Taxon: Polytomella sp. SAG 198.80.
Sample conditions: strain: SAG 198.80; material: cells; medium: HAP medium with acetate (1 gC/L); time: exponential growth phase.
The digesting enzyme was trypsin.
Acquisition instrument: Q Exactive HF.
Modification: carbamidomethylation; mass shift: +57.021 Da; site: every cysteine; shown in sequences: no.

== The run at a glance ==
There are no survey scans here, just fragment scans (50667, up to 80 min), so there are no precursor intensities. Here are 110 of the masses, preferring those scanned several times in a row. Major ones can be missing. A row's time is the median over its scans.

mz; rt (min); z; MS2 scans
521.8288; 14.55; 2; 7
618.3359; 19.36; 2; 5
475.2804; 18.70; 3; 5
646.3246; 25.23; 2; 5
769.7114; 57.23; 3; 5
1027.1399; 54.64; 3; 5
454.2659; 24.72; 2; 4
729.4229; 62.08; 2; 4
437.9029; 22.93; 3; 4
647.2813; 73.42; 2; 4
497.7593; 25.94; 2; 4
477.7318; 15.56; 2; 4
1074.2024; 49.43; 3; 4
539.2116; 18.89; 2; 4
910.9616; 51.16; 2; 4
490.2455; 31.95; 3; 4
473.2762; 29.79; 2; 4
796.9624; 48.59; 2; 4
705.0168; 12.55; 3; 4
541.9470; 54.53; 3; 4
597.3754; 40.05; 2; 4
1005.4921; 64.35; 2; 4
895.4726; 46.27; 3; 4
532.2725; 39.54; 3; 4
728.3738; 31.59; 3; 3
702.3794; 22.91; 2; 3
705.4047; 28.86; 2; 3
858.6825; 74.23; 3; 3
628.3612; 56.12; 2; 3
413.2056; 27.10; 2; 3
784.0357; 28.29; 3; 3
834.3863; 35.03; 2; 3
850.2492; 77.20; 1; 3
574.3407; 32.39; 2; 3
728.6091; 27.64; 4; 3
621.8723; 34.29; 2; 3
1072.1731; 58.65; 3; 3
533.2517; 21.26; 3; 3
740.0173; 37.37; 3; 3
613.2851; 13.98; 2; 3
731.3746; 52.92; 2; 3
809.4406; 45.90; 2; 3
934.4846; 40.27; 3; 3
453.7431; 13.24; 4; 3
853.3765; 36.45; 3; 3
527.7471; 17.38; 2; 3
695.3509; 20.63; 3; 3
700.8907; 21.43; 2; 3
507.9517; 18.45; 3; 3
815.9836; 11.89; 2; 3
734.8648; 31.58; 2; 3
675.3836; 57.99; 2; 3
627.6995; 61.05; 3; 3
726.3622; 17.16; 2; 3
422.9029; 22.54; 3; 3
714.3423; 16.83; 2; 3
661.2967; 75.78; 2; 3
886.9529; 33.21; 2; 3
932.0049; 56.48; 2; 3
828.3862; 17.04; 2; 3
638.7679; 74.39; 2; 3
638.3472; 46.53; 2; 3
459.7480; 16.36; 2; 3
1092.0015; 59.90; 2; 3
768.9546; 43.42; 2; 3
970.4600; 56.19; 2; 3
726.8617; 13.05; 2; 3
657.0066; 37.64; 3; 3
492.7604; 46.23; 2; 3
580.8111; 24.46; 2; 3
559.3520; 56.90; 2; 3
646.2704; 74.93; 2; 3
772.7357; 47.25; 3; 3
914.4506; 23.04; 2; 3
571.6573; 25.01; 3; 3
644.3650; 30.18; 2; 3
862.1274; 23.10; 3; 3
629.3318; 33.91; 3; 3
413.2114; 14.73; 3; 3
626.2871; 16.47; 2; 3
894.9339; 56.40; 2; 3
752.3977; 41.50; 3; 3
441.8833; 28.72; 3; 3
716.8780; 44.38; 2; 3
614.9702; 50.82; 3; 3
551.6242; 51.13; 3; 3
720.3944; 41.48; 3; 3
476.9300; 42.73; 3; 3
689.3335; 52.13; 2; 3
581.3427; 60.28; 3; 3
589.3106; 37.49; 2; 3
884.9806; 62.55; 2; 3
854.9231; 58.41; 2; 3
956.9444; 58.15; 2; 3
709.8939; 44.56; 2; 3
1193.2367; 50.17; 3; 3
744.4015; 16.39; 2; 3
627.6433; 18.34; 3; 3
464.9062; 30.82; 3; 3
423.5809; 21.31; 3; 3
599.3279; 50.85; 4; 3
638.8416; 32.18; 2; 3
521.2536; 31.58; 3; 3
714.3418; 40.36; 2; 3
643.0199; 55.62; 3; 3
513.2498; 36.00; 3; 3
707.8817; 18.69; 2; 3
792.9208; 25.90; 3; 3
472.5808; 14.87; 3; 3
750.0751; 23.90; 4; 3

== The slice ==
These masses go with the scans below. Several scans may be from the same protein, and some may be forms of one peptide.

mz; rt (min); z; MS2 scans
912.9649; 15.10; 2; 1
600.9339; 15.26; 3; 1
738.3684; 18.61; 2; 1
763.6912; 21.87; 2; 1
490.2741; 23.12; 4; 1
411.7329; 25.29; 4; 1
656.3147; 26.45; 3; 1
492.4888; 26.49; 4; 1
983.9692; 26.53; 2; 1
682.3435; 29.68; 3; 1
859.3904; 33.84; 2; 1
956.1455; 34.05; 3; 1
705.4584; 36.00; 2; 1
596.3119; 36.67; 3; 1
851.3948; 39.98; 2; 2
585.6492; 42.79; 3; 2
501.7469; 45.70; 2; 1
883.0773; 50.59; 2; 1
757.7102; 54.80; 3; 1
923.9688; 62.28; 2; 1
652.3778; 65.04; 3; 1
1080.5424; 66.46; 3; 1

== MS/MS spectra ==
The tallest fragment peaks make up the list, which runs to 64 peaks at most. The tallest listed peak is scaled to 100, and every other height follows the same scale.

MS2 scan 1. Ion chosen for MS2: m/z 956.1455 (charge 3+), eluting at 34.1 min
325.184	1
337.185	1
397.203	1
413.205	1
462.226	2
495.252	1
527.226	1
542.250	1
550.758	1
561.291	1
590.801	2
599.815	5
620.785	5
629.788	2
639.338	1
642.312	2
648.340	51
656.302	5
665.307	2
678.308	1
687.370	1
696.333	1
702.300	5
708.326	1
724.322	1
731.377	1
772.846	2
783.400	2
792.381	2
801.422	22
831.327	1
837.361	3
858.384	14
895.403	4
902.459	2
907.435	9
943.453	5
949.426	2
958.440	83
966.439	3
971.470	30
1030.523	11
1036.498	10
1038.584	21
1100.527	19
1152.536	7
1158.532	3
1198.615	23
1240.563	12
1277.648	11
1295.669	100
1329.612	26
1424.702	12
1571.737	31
Likeliest peptide: KGEQSGDVGIEGTAIEPPAAGTPSLDELK
Assignment confidence: highly likely
Source protein: PCI domain-containing protein (PPAR00522_LOCUS5619, A0A7S0UQS6, Polytomella parva)
Fragment matches: y7 at 801.422, y8 at 902.459, y10 at 1030.523, y12 at 1198.615, y12^2+ at 599.815, y13 at 1295.669, y13^2+ at 648.340, y14 at 1424.702, b7 at 702.300, b9 at 858.384, b10 at 971.470, b11 at 1100.527, b11^2+ at 550.758, b13^2+ at 629.788, b14 at 1329.612, b14^2+ at 665.307, b16 at 1571.737, y7-H2O at 783.400, y12-H2O^2+ at 590.801, y13-H2O at 1277.648, y13-H2O^2+ at 639.338, b11-NH3^2+ at 542.250, b13-H2O at 1240.563, b13-H2O^2+ at 620.785, b14-H2O^2+ at 656.302, int. PPAA at 337.185, int. PPAAGT at 495.252

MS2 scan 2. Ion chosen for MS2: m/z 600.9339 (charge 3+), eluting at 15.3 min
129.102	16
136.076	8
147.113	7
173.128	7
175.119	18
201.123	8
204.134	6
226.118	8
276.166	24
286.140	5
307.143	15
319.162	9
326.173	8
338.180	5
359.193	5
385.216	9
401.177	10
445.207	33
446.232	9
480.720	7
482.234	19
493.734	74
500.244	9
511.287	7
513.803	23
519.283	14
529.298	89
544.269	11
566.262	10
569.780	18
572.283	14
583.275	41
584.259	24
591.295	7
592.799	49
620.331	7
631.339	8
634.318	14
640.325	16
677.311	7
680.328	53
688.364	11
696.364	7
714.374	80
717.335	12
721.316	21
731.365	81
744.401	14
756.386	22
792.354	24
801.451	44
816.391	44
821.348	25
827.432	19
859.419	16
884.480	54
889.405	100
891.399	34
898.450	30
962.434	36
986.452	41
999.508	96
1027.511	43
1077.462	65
Likeliest peptide: QTMSYLDACPDKDTR
Assignment confidence: almost certain
Source protein: PCI domain-containing protein (PPAR00522_LOCUS5619, A0A7S0UQS6, Polytomella parva)
Fragment matches: y1 at 175.119, y2 at 276.166, y4 at 519.283, y5 at 634.318, y6 at 731.365, y7 at 891.399, y8 at 962.434, y9 at 1077.462, y11^2+ at 677.311, b7-H2O at 821.348, imm(Y) at 136.076

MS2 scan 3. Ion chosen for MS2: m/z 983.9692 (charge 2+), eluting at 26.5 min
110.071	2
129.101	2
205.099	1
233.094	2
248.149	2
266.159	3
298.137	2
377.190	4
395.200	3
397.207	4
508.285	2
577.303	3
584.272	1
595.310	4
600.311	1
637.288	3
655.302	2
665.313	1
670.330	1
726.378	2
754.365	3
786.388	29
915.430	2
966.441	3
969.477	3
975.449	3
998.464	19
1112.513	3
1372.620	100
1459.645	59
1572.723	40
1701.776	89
Likeliest peptide: HKELSPYNPDWYYVR
Assignment confidence: almost certain
Source protein: Small ribosomal subunit protein eS19 (PPAR00522_LOCUS6168, A0A7S0UYS0, Polytomella parva)
Fragment matches: y4 at 600.311, y5 at 786.388, y7 at 998.464, y8 at 1112.513, y10 at 1372.620, y11 at 1459.645, y12 at 1572.723, y13 at 1701.776, y14^2+ at 915.430, b2 at 266.159, b3 at 395.200, b4 at 508.285, b5 at 595.310, b8 at 969.477, b2-H2O at 248.149, b3-H2O at 377.190, b5-H2O at 577.303, precursor-NH3^2+ at 975.449, imm(H) at 110.071

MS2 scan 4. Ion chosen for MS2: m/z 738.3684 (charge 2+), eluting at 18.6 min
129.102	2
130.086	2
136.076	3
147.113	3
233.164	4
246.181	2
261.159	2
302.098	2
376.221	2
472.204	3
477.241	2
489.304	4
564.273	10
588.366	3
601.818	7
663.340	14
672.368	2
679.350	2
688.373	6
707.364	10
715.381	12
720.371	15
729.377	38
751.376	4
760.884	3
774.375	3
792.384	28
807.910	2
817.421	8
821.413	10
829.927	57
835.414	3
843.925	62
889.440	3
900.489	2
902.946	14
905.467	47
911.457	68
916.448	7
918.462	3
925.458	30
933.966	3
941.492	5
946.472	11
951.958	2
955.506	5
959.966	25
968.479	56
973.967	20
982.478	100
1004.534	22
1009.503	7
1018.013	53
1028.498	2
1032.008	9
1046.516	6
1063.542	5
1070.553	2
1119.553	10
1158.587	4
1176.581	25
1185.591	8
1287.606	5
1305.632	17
Likeliest peptide: VAEGDVLEVSSGTGR
Assignment confidence: almost certain
Source protein: Methyltransferase type 11 domain-containing protein (PPAR00522_LOCUS5767, A0A7S0UQY9, Polytomella parva)
Fragment matches: y5 at 477.241, y6 at 564.273, y7 at 663.340, y8 at 792.384, y9 at 905.467, y10 at 1004.534, y11 at 1119.553, y12 at 1176.581, y13 at 1305.632, b5 at 472.204, y8-H2O at 774.375, y13-H2O at 1287.606, int. EGD at 302.098

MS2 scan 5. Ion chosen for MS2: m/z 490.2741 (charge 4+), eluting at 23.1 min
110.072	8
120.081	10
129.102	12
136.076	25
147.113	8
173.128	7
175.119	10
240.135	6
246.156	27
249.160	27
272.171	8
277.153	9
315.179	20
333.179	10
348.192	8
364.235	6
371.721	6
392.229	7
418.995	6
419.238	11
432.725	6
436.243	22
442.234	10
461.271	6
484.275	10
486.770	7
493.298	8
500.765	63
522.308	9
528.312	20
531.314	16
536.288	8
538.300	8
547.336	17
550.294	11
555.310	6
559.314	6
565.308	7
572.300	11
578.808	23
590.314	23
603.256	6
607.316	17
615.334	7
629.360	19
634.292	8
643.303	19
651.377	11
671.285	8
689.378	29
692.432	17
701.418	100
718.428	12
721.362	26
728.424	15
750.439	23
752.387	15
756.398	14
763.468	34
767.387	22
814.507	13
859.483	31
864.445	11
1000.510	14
Likeliest peptide: HILHQLEEVGLVEKADK
Assignment confidence: almost certain
Source protein: Small ribosomal subunit protein eS19 (PPAR00522_LOCUS6168, A0A7S0UYS0, Polytomella parva)
Fragment matches: y1 at 147.113, y3 at 333.179, y4 at 461.271, y5 at 590.314, y6 at 689.378, y8 at 859.483, b3 at 364.235, b5 at 629.360, b5^2+ at 315.179, b6^2+ at 371.721, b7^2+ at 436.243, b8 at 1000.510, b8^2+ at 500.765, b9^2+ at 550.294, b10^2+ at 578.808, y1-H2O at 129.102, y5-H2O at 572.300, imm(H) at 110.072
Probably mixed in: YLAVIEAAK (2+, m/z 489.29): b2 at 277.153, b3 at 348.192, y5 at 531.314, y7 at 701.418, y8 at 814.507

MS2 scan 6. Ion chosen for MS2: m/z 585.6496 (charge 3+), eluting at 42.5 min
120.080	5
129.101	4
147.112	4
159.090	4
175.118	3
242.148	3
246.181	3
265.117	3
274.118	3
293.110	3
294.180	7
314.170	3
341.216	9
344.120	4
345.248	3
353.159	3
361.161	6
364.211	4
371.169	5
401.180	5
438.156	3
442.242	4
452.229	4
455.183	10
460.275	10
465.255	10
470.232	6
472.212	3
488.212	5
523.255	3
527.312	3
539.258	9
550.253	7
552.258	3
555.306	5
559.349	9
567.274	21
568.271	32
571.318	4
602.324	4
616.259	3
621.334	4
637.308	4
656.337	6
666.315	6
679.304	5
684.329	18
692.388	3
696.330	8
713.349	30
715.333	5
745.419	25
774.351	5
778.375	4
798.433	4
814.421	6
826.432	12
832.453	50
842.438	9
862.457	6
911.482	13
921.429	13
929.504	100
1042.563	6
Likeliest peptide: NNDKIQLPSWVDVVK
Assignment confidence: almost certain
Source protein: Small ribosomal subunit protein eS19 (PPAR00522_LOCUS6168, A0A7S0UYS0, Polytomella parva)
Fragment matches: y1 at 147.112, y2 at 246.181, y3 at 345.248, y4 at 460.275, y5 at 559.349, y6 at 745.419, y7 at 832.453, y8 at 929.504, y8^2+ at 465.255, b3 at 344.120, b4 at 472.212, b6 at 713.349, b7 at 826.432, y1-H2O at 129.101, y6-H2O^2+ at 364.211, y8-H2O at 911.482, b4-NH3 at 455.183, b5-NH3 at 568.271, b6-NH3 at 696.330, int. IQ at 242.148, int. SW at 274.118, int. VDV at 314.170, int. PSW-H2O at 353.159, int. PSW at 371.169, int. WVD at 401.180, int. SWVD at 488.212, int. PSWVDV at 684.329, imm(W) at 159.090

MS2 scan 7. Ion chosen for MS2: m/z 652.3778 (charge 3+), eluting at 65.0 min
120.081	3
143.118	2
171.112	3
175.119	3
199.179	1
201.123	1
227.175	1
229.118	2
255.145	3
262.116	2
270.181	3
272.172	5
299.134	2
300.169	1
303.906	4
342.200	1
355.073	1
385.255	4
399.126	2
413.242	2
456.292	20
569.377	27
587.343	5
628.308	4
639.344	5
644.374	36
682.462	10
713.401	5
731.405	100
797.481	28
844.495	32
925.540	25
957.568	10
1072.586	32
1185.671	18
Likeliest peptide: GLVASSAALLDLISGGEIIR
Assignment confidence: almost certain
Source protein: PCI domain-containing protein (PPAR00522_LOCUS5619, A0A7S0UQS6, Polytomella parva)
Fragment matches: y1 at 175.119, y5 at 587.343, y6 at 644.374, y7 at 731.405, y8 at 844.495, y9 at 957.568, y10 at 1072.586, y11 at 1185.671, b2 at 171.112, b3 at 270.181, y7-H2O at 713.401, b8-H2O at 639.344, a2 at 143.118, int. LL-CO at 199.179, int. IS at 201.123, int. LL at 227.175, int. LD at 229.118, int. LLD at 342.200
Probably mixed in: LWNDVFNAAQDLLALPR (3+, m/z 652.68): y2 at 272.172, b2 at 300.169, y3 at 385.255, y4 at 456.292, y5 at 569.377, b5 at 628.308, y6 at 682.462, y7 at 797.481, y8 at 925.540

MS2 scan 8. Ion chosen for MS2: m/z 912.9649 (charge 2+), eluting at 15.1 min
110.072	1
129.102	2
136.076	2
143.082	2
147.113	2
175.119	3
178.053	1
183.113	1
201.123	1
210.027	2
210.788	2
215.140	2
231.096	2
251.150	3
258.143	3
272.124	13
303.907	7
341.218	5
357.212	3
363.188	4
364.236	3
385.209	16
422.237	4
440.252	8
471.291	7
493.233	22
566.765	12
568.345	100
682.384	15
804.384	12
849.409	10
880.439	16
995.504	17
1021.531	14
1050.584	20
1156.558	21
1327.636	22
Likeliest peptide: AAEIIATCAQNNPPVQK
Assignment confidence: almost certain
Source protein: Nucleotide exchange factor Fes1 domain-containing protein (PPAR00522_LOCUS22437, A0A7S0VY40, Polytomella parva)
Fragment matches: y1 at 147.113, y4 at 471.291, y5 at 568.345, y6 at 682.384, y12 at 1327.636, b2 at 143.082, b3 at 272.124, b4 at 385.209, y1-H2O at 129.102, y2-NH3 at 258.143, y3-NH3 at 357.212, int. PPVQ at 422.237

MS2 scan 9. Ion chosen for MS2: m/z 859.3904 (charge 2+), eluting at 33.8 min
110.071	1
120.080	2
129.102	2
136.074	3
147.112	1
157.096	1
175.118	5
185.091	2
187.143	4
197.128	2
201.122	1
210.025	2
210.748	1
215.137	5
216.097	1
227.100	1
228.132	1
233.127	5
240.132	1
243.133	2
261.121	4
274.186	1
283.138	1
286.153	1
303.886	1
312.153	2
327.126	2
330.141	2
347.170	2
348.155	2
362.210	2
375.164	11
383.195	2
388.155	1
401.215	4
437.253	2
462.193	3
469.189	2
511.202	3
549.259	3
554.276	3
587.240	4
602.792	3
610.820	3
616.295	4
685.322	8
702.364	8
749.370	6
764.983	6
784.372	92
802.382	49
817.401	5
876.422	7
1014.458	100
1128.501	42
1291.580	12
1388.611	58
Likeliest peptide: ELSPYNPDW[Oxidation]YYVR
Assignment confidence: more likely than not
Source protein: Small ribosomal subunit protein eS19 (PPAR00522_LOCUS6168, A0A7S0UYS0, Polytomella parva), if the peptide is right
Fragment matches: y1 at 175.118, y2 at 274.186, y3 at 437.253, y5 at 802.382, y7 at 1014.458, y8 at 1128.501, y9 at 1291.580, y10 at 1388.611, b2 at 243.133, b3-H2O at 312.153, a2 at 215.137, int. SP-CO at 157.096, int. SP at 185.091, int. LS at 201.122, int. PY-CO at 233.127, int. PY at 261.121, int. NPD at 327.126, int. SPY-H2O at 330.141, int. SPY at 348.155, int. PYN at 375.164, int. SPYN at 462.193, int. PYNPD at 587.240, imm(Y) at 136.074

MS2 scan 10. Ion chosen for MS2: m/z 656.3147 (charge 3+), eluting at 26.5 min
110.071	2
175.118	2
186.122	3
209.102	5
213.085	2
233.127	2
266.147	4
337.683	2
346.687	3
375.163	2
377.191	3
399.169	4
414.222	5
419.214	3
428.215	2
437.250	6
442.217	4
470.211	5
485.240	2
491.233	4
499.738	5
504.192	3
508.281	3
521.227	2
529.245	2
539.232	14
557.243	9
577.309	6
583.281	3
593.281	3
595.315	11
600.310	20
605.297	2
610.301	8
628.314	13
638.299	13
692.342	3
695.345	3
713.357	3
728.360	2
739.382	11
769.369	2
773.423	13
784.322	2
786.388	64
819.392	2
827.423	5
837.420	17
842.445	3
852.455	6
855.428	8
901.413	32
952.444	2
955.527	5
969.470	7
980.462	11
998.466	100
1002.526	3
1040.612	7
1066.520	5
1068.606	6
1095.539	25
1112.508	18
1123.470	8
Same neutral mass as scan 3, in a different charge state and at about the same time. Shared peaks include scan 3's b4, b5, b8, y4, y5, y7 and y8.
Likeliest peptide: HKELSPYNPDWYYVR
Assignment confidence: almost certain
Source protein: Small ribosomal subunit protein eS19 (PPAR00522_LOCUS6168, A0A7S0UYS0, Polytomella parva)
Fragment matches: y1 at 175.118, y3 at 437.250, y4 at 600.310, y5 at 786.388, y6 at 901.413, y7 at 998.466, y7^2+ at 499.738, y8 at 1112.508, b4 at 508.281, b5 at 595.315, b6^2+ at 346.687, b7 at 855.428, b7^2+ at 428.215, b8 at 969.470, b8^2+ at 485.240, b9 at 1066.520, y4-NH3 at 583.281, y7-H2O at 980.462, b3-H2O at 377.191, b5-H2O at 577.309, b6-H2O^2+ at 337.683, b7-H2O at 837.420, b7-H2O^2+ at 419.214, b8-NH3 at 952.444, int. PD at 213.085, int. PYN at 375.163, imm(H) at 110.071

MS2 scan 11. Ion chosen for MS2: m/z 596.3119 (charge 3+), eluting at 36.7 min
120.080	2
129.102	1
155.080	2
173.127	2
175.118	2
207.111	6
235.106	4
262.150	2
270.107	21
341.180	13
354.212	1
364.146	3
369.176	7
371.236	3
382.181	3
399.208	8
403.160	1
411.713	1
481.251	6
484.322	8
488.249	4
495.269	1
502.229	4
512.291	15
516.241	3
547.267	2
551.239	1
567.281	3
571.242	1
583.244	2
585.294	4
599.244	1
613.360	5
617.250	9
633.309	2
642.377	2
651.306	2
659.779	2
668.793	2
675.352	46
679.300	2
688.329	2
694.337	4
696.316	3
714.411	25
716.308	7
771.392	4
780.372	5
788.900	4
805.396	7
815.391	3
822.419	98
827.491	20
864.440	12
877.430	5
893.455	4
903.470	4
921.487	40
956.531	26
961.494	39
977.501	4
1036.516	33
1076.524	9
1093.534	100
Likeliest peptide: NNDKIQLPSW[Dioxidation]VDVVK
Assignment confidence: less likely
Source protein: Small ribosomal subunit protein eS19 (PPAR00522_LOCUS6168, A0A7S0UYS0, Polytomella parva), if the peptide is right
Fragment matches: y3^2+ at 173.127, y7 at 864.440, y8 at 961.494, y8^2+ at 481.251, b5 at 585.294, y1-H2O at 129.102, b5-H2O at 567.281

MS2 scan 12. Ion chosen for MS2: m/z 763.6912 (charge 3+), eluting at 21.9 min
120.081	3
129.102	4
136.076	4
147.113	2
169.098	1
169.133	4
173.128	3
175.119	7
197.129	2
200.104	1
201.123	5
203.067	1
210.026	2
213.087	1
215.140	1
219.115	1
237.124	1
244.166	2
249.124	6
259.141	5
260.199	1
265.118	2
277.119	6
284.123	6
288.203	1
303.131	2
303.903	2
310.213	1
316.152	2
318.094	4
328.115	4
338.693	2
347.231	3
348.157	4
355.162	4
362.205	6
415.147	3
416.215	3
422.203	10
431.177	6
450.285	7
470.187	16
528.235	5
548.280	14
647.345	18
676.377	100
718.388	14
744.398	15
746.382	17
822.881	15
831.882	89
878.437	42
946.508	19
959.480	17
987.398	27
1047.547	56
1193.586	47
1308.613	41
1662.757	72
Likeliest peptide: LSDDPVPADADSEVSDPEFRK
Assignment confidence: almost certain
Source protein: Deoxyhypusine synthase (PPAR00522_LOCUS16454, A0A7S0VGR4, Polytomella parva)
Fragment matches: y1 at 147.113, y3 at 450.285, y5 at 676.377, y5^2+ at 338.693, y7 at 878.437, y10 at 1193.586, y11 at 1308.613, y15 at 1662.757, y15^2+ at 831.882, b2 at 201.123, b3 at 316.152, b4 at 431.177, b5 at 528.235, y1-H2O at 129.102, y15-H2O^2+ at 822.881, a2 at 173.128, int. PA at 169.098, int. PV-CO at 169.133, int. PV at 197.129, int. SD at 203.067, int. DP at 213.087, int. EF-CO at 249.124, int. EF at 277.119, int. PAD at 284.123, int. SDD at 318.094, int. DDP at 328.115, int. PADA at 355.162, int. SDDP at 415.147, int. PADAD at 470.187, imm(F) at 120.081

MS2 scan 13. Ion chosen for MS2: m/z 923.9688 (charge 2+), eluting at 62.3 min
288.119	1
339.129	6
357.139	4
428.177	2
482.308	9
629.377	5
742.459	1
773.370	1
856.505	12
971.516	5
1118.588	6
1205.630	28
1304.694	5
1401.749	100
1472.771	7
Likeliest peptide: [Acetyl]-SGTSAPVSFDNLFPLPR
Assignment confidence: almost certain
Source protein: Uncharacterized protein (PPAR00522_LOCUS7803, A0A7S0UTY2, Polytomella parva)
Fragment matches: y4 at 482.308, y5 at 629.377, y6 at 742.459, y7 at 856.505, y8 at 971.516, y9 at 1118.588, y10 at 1205.630, y11 at 1304.694, y12 at 1401.749, y13 at 1472.771, b3 at 288.119, b4-H2O at 357.139, b5-H2O at 428.177

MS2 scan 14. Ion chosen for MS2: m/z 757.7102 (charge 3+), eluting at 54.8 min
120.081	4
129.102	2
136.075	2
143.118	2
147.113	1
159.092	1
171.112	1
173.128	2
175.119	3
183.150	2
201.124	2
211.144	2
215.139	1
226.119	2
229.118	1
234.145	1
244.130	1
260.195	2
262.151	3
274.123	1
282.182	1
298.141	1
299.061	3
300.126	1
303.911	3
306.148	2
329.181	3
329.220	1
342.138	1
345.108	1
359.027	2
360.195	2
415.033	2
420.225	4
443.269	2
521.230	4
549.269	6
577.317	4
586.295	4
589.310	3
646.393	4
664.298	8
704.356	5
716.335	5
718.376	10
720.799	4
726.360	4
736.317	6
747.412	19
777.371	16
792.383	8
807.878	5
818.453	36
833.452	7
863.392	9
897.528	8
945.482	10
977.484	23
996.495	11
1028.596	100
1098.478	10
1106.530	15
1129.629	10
Likeliest peptide: VSGIAVFGSTGSTESLLDEWSK selected as M+1
Assignment confidence: highly likely
Source protein: PCI domain-containing protein (PPAR00522_LOCUS5619, A0A7S0UQS6, Polytomella parva)
Fragment matches: y1 at 147.113, y2 at 234.145, y3 at 420.225, y4 at 549.269, y5 at 664.298, y6 at 777.371, y8 at 977.484, y9 at 1106.530, b3 at 244.130, b9 at 818.453, y1-H2O at 129.102, y16-H2O^2+ at 863.392, b3-H2O at 226.119, int. SGIA at 329.181, imm(F) at 120.081, imm(W) at 159.092

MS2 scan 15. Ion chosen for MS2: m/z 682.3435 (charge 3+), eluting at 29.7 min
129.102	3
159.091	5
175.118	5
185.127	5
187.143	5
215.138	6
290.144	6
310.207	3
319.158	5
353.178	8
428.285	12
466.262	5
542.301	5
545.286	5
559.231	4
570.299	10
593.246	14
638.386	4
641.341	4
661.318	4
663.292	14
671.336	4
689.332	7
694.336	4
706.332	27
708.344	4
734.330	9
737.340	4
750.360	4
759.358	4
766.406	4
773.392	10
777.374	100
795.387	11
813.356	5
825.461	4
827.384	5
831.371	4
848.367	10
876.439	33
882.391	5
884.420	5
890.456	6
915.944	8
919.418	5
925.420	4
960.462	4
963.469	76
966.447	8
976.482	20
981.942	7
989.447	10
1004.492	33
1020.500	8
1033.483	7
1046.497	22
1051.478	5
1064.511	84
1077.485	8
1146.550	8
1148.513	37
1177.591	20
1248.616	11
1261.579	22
Likeliest peptide: ITLAFTHIAASANASQEN[Deamidated]GK
Assignment confidence: highly likely
Source protein: Uncharacterized protein (PPAR00522_LOCUS7803, A0A7S0UTY2, Polytomella parva)
Fragment matches: y3 at 319.158, y6 at 663.292, y7 at 734.330, y8 at 848.367, y9 at 919.418, y11 at 1077.485, y12 at 1148.513, y13 at 1261.579, y15^2+ at 750.360, y18^2+ at 915.944, b2 at 215.138, y1-H2O at 129.102, y5-NH3 at 559.231, b3-H2O at 310.207, a2 at 187.143

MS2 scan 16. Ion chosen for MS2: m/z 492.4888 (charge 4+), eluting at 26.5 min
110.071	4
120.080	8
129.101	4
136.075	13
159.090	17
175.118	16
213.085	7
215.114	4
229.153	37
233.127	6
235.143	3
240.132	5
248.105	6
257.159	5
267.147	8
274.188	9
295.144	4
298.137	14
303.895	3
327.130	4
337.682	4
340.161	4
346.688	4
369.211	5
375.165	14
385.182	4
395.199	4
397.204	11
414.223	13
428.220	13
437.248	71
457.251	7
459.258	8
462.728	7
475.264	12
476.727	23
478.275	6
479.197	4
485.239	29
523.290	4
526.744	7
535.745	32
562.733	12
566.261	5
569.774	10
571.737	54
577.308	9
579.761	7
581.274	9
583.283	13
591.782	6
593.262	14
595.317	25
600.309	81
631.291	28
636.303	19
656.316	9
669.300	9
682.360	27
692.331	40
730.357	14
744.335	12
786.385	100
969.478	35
The same neutral mass as scan 3, at another charge and at about the same time. Shared peaks include that scan's b3, b5, b8, y4 and y5.
Likeliest peptide: HKELSPYNPDWYYVR
Assignment confidence: almost certain
Source protein: Small ribosomal subunit protein eS19 (PPAR00522_LOCUS6168, A0A7S0UYS0, Polytomella parva)
Fragment matches: y1 at 175.118, y2 at 274.188, y3 at 437.248, y4 at 600.309, y5 at 786.385, b3 at 395.199, b5 at 595.317, b6^2+ at 346.688, b7^2+ at 428.220, b8 at 969.478, b8^2+ at 485.239, y2-NH3 at 257.159, y4-NH3 at 583.283, y5-NH3^2+ at 385.182, b5-H2O at 577.308, b6-H2O^2+ at 337.682, b8-NH3^2+ at 476.727, precursor^3+ at 656.316, int. PD at 213.085, int. YY at 327.130, int. PYN at 375.165, imm(H) at 110.071, imm(Y) at 136.075, imm(W) at 159.090

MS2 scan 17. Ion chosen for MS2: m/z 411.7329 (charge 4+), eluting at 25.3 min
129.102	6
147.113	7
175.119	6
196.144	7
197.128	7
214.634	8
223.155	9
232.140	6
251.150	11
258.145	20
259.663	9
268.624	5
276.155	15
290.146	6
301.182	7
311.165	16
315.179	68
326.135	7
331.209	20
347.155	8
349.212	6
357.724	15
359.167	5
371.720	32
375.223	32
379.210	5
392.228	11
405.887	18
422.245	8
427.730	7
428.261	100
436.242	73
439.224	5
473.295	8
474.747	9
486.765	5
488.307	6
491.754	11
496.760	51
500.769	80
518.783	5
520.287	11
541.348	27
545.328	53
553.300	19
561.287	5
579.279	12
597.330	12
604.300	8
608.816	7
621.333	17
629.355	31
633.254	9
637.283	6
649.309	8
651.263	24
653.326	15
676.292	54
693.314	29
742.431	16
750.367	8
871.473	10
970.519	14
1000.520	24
Compared with scan 5, the neutral mass is about 314.16 Da lighter. Shared peaks include scan 5's b5, b5^2+, b6^2+, b7^2+, b8 and y1. Moved by the same mass: scan 5's y5 to 276.155 (y2 here), y6 to 375.223 (y3 here), y8 to 545.328 (y5 here).
Likeliest peptide: HILHQLEEVGLVEK
Assignment confidence: almost certain
Source protein: Small ribosomal subunit protein eS19 (PPAR00522_LOCUS6168, A0A7S0UYS0, Polytomella parva)
Fragment matches: y1 at 147.113, y2 at 276.155, y3 at 375.223, y4 at 488.307, y5 at 545.328, b2 at 251.150, b5 at 629.355, b5^2+ at 315.179, b6 at 742.431, b6^2+ at 371.720, b7 at 871.473, b7^2+ at 436.242, b8 at 1000.520, y1-H2O at 129.102, y2-H2O at 258.145, b7-NH3^2+ at 427.730, b8-H2O^2+ at 491.754, a2 at 223.155, int. LHQ at 379.210

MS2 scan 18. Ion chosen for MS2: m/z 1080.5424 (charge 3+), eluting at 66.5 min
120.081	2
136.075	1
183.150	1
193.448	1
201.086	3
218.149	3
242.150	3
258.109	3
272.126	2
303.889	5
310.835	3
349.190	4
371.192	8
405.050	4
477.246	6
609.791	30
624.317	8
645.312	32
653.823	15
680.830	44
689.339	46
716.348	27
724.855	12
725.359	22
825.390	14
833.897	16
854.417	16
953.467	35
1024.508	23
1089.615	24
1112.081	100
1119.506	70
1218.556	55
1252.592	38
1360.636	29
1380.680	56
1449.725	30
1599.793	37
Likeliest peptide: [Gln->pyro-Glu]-QLAAIHESDGNVAAAAEVLQEVAVETFGAM[Oxidation]AK
Assignment confidence: about even
Other possibilities: [Gln->pyro-Glu]-QLAAIH[Oxidation]ESDGNVAAAAEVLQEVAVETFGAMAK - less likely
Same sequence; the site is what is uncertain.
Source protein: PCI domain-containing protein (PPAR00522_LOCUS5619, A0A7S0UQS6, Polytomella parva), if the peptide is right
Fragment matches for the first candidate: y2 at 218.149, y27^2+ at 1380.680, b11 at 1119.506, b12 at 1218.556, b12^2+ at 609.791, b13^2+ at 645.312, b14 at 1360.636, b14^2+ at 680.830, b15^2+ at 716.348, b4-H2O at 349.190, int. AE at 201.086, int. LQ at 242.150, int. QE at 258.109, int. AAE at 272.126, int. LQE at 371.192, imm(F) at 120.081

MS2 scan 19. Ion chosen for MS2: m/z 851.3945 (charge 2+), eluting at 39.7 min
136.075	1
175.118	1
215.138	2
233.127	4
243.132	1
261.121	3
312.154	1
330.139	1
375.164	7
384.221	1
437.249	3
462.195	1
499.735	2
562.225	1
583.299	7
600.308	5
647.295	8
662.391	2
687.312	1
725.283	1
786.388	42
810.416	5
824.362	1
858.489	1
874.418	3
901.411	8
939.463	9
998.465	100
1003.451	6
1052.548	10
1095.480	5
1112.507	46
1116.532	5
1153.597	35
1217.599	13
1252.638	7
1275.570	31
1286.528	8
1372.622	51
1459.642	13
Against scan 10, the neutral mass is about 265.15 Da lighter. Shared peaks include that scan's y1, y3, y4, y5, y6, y7, y7^2+ and y8. Shifted by that mass: scan 10's b4 to 243.132 (b2 here).
Likeliest peptide: ELSPYNPDWYYVR
Assignment confidence: almost certain
Source protein: Small ribosomal subunit protein eS19 (PPAR00522_LOCUS6168, A0A7S0UYS0, Polytomella parva)
Fragment matches: y1 at 175.118, y3 at 437.249, y4 at 600.308, y5 at 786.388, y6 at 901.411, y7 at 998.465, y7^2+ at 499.735, y8 at 1112.507, y9 at 1275.570, y10 at 1372.622, y11 at 1459.642, b2 at 243.132, y8-NH3 at 1095.480, b3-H2O at 312.154, a2 at 215.138, int. PY-CO at 233.127, int. PY at 261.121, int. PYN at 375.164, int. SPYN at 462.195, int. PDWY at 562.225, int. PDWYY at 725.283, imm(Y) at 136.075

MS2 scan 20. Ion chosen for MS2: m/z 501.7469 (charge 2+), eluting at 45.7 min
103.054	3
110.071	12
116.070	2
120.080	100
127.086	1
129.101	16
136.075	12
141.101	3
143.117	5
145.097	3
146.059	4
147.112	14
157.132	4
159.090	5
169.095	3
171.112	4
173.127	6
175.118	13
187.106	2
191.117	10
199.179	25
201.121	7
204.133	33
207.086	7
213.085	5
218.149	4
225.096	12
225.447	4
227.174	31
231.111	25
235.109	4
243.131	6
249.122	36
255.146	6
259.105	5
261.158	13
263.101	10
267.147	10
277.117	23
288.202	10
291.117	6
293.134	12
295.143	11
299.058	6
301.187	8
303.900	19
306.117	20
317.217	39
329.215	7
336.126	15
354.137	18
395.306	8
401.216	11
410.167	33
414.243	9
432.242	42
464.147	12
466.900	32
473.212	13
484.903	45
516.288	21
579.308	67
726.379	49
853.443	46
Likeliest peptide: EFFFDLGK
Assignment confidence: almost certain
Source protein: Cytochrome P450 (PPAR00522_LOCUS15982, A0A7S0VC43, Polytomella parva)
Fragment matches: y1 at 147.112, y2 at 204.133, y3 at 317.217, y4 at 432.242, y5 at 579.308, y6 at 726.379, b2 at 277.117, y1-H2O at 129.101, y2-NH3 at 187.106, b2-H2O at 259.105, a2 at 249.122, int. FFD at 410.167, imm(F) at 120.080

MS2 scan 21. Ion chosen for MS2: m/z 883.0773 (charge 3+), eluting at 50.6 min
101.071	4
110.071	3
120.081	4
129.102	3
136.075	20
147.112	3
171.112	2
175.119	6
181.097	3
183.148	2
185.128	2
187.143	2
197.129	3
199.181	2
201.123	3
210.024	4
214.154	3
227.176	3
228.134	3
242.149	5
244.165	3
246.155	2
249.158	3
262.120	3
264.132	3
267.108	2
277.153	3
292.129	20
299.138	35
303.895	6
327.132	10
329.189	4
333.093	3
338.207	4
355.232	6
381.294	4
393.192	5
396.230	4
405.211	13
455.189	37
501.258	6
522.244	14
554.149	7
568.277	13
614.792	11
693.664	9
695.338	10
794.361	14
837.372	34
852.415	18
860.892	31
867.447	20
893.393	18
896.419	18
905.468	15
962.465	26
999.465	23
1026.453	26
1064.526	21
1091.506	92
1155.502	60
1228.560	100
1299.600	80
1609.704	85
Likeliest peptide: YYQLLYQYFAHENNYLEM[Oxidation]AR selected as M+2
Assignment confidence: highly likely
Source protein: PCI domain-containing protein (PPAR00522_LOCUS5619, A0A7S0UQS6, Polytomella parva)
Fragment matches: y1 at 175.119, y2 at 246.155, y3 at 393.192, y8 at 1026.453, y9 at 1155.502, y13^2+ at 837.372, b2 at 327.132, b3 at 455.189, b4 at 568.277, y8-CH4SO at 962.465, y9-CH4SO at 1091.506, y10-CH4SO at 1228.560, y11-CH4SO at 1299.600, a2 at 299.138, int. QLL at 355.232, int. YQL at 405.211, imm(Q) at 101.071, imm(H) at 110.071, imm(F) at 120.081, imm(Y) at 136.075

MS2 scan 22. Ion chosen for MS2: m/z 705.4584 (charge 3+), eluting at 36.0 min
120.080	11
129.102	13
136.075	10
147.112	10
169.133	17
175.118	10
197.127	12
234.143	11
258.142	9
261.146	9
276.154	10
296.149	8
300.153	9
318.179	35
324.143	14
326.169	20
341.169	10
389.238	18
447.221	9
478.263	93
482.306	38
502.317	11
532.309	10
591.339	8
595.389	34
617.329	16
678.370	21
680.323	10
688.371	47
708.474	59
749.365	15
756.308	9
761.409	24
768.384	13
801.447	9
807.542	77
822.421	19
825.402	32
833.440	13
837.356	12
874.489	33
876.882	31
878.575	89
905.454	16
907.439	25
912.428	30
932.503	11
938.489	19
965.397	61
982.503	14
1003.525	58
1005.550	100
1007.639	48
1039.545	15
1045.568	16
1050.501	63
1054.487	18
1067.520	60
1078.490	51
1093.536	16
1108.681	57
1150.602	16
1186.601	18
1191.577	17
Likeliest peptide: unidentified
Part of the spectrum fits: VAETQAVIIPIPR (2+, m/z 703.92): y1 at 175.118, b3 at 300.153, y4 at 482.306, y5 at 595.389, y6 at 708.474, y7 at 807.542

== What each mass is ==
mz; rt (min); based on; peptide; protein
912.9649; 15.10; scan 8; AAEIIATCAQNNPPVQK; Nucleotide exchange factor Fes1 domain-containing protein (A0A7S0VY40)
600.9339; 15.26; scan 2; QTMSYLDACPDKDTR; PCI domain-containing protein (A0A7S0UQS6)
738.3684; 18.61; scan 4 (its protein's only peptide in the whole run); VAEGDVLEVSSGTGR; Methyltransferase type 11 domain-containing protein (A0A7S0UQY9) (rests on one peptide)
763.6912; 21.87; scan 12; LSDDPVPADADSEVSDPEFRK; Deoxyhypusine synthase (A0A7S0VGR4)
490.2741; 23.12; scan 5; HILHQLEEVGLVEKADK; Small ribosomal subunit protein eS19 (A0A7S0UYS0)
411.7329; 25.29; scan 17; HILHQLEEVGLVEK; Small ribosomal subunit protein eS19 (A0A7S0UYS0)
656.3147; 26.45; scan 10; HKELSPYNPDWYYVR; Small ribosomal subunit protein eS19 (A0A7S0UYS0)
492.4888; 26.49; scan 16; HKELSPYNPDWYYVR; Small ribosomal subunit protein eS19 (A0A7S0UYS0)
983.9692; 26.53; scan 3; HKELSPYNPDWYYVR; Small ribosomal subunit protein eS19 (A0A7S0UYS0)
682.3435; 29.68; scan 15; ITLAFTHIAASANASQEN[Deamidated]GK; Uncharacterized protein (A0A7S0UTY2)
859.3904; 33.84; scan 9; ELSPYNPDW[Oxidation]YYVR (uncertain); Small ribosomal subunit protein eS19 (A0A7S0UYS0), if the peptide is right
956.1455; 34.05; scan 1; KGEQSGDVGIEGTAIEPPAAGTPSLDELK; PCI domain-containing protein (A0A7S0UQS6)
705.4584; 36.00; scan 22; unknown; -
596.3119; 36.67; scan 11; NNDKIQLPSW[Dioxidation]VDVVK (only a guess); Small ribosomal subunit protein eS19 (A0A7S0UYS0), if the peptide is right
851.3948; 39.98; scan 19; ELSPYNPDWYYVR; Small ribosomal subunit protein eS19 (A0A7S0UYS0)
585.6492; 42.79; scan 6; NNDKIQLPSWVDVVK; Small ribosomal subunit protein eS19 (A0A7S0UYS0)
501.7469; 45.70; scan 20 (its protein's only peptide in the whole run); EFFFDLGK; Cytochrome P450 (A0A7S0VC43) (rests on one peptide)
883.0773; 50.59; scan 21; YYQLLYQYFAHENNYLEM[Oxidation]AR selected as M+2; PCI domain-containing protein (A0A7S0UQS6)
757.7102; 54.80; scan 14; VSGIAVFGSTGSTESLLDEWSK selected as M+1; PCI domain-containing protein (A0A7S0UQS6)
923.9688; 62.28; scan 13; [Acetyl]-SGTSAPVSFDNLFPLPR; Uncharacterized protein (A0A7S0UTY2)
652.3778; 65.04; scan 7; GLVASSAALLDLISGGEIIR; PCI domain-containing protein (A0A7S0UQS6)
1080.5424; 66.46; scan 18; [Gln->pyro-Glu]-QLAAIHESDGNVAAAAEVLQEVAVETFGAM[Oxidation]AK (uncertain); PCI domain-containing protein (A0A7S0UQS6), if the peptide is right

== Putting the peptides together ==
- Scans 1, 2, 7, 14 and 21: 5 peptides of PCI domain-containing protein (PPAR00522_LOCUS5619, A0A7S0UQS6, Polytomella parva). These scans cover residues 116-130, 227-255, 258-277, 357-376 and 459-480 of its 509 residues. Scan 18 may belong here too.
- Scans 3, 5, 6, 10, 16, 17 and 19: 5 peptides of Small ribosomal subunit protein eS19 (PPAR00522_LOCUS6168, A0A7S0UYS0, Polytomella parva). These scans cover residues 27-41, 45-59 and 106-122 of its 142 residues. Scans 9 and 11 may belong here too.
- Scans 13 and 15: 2 peptides of Uncharacterized protein (PPAR00522_LOCUS7803, A0A7S0UTY2, Polytomella parva). These scans cover residues 2-18 and 53-72 of its 555 residues.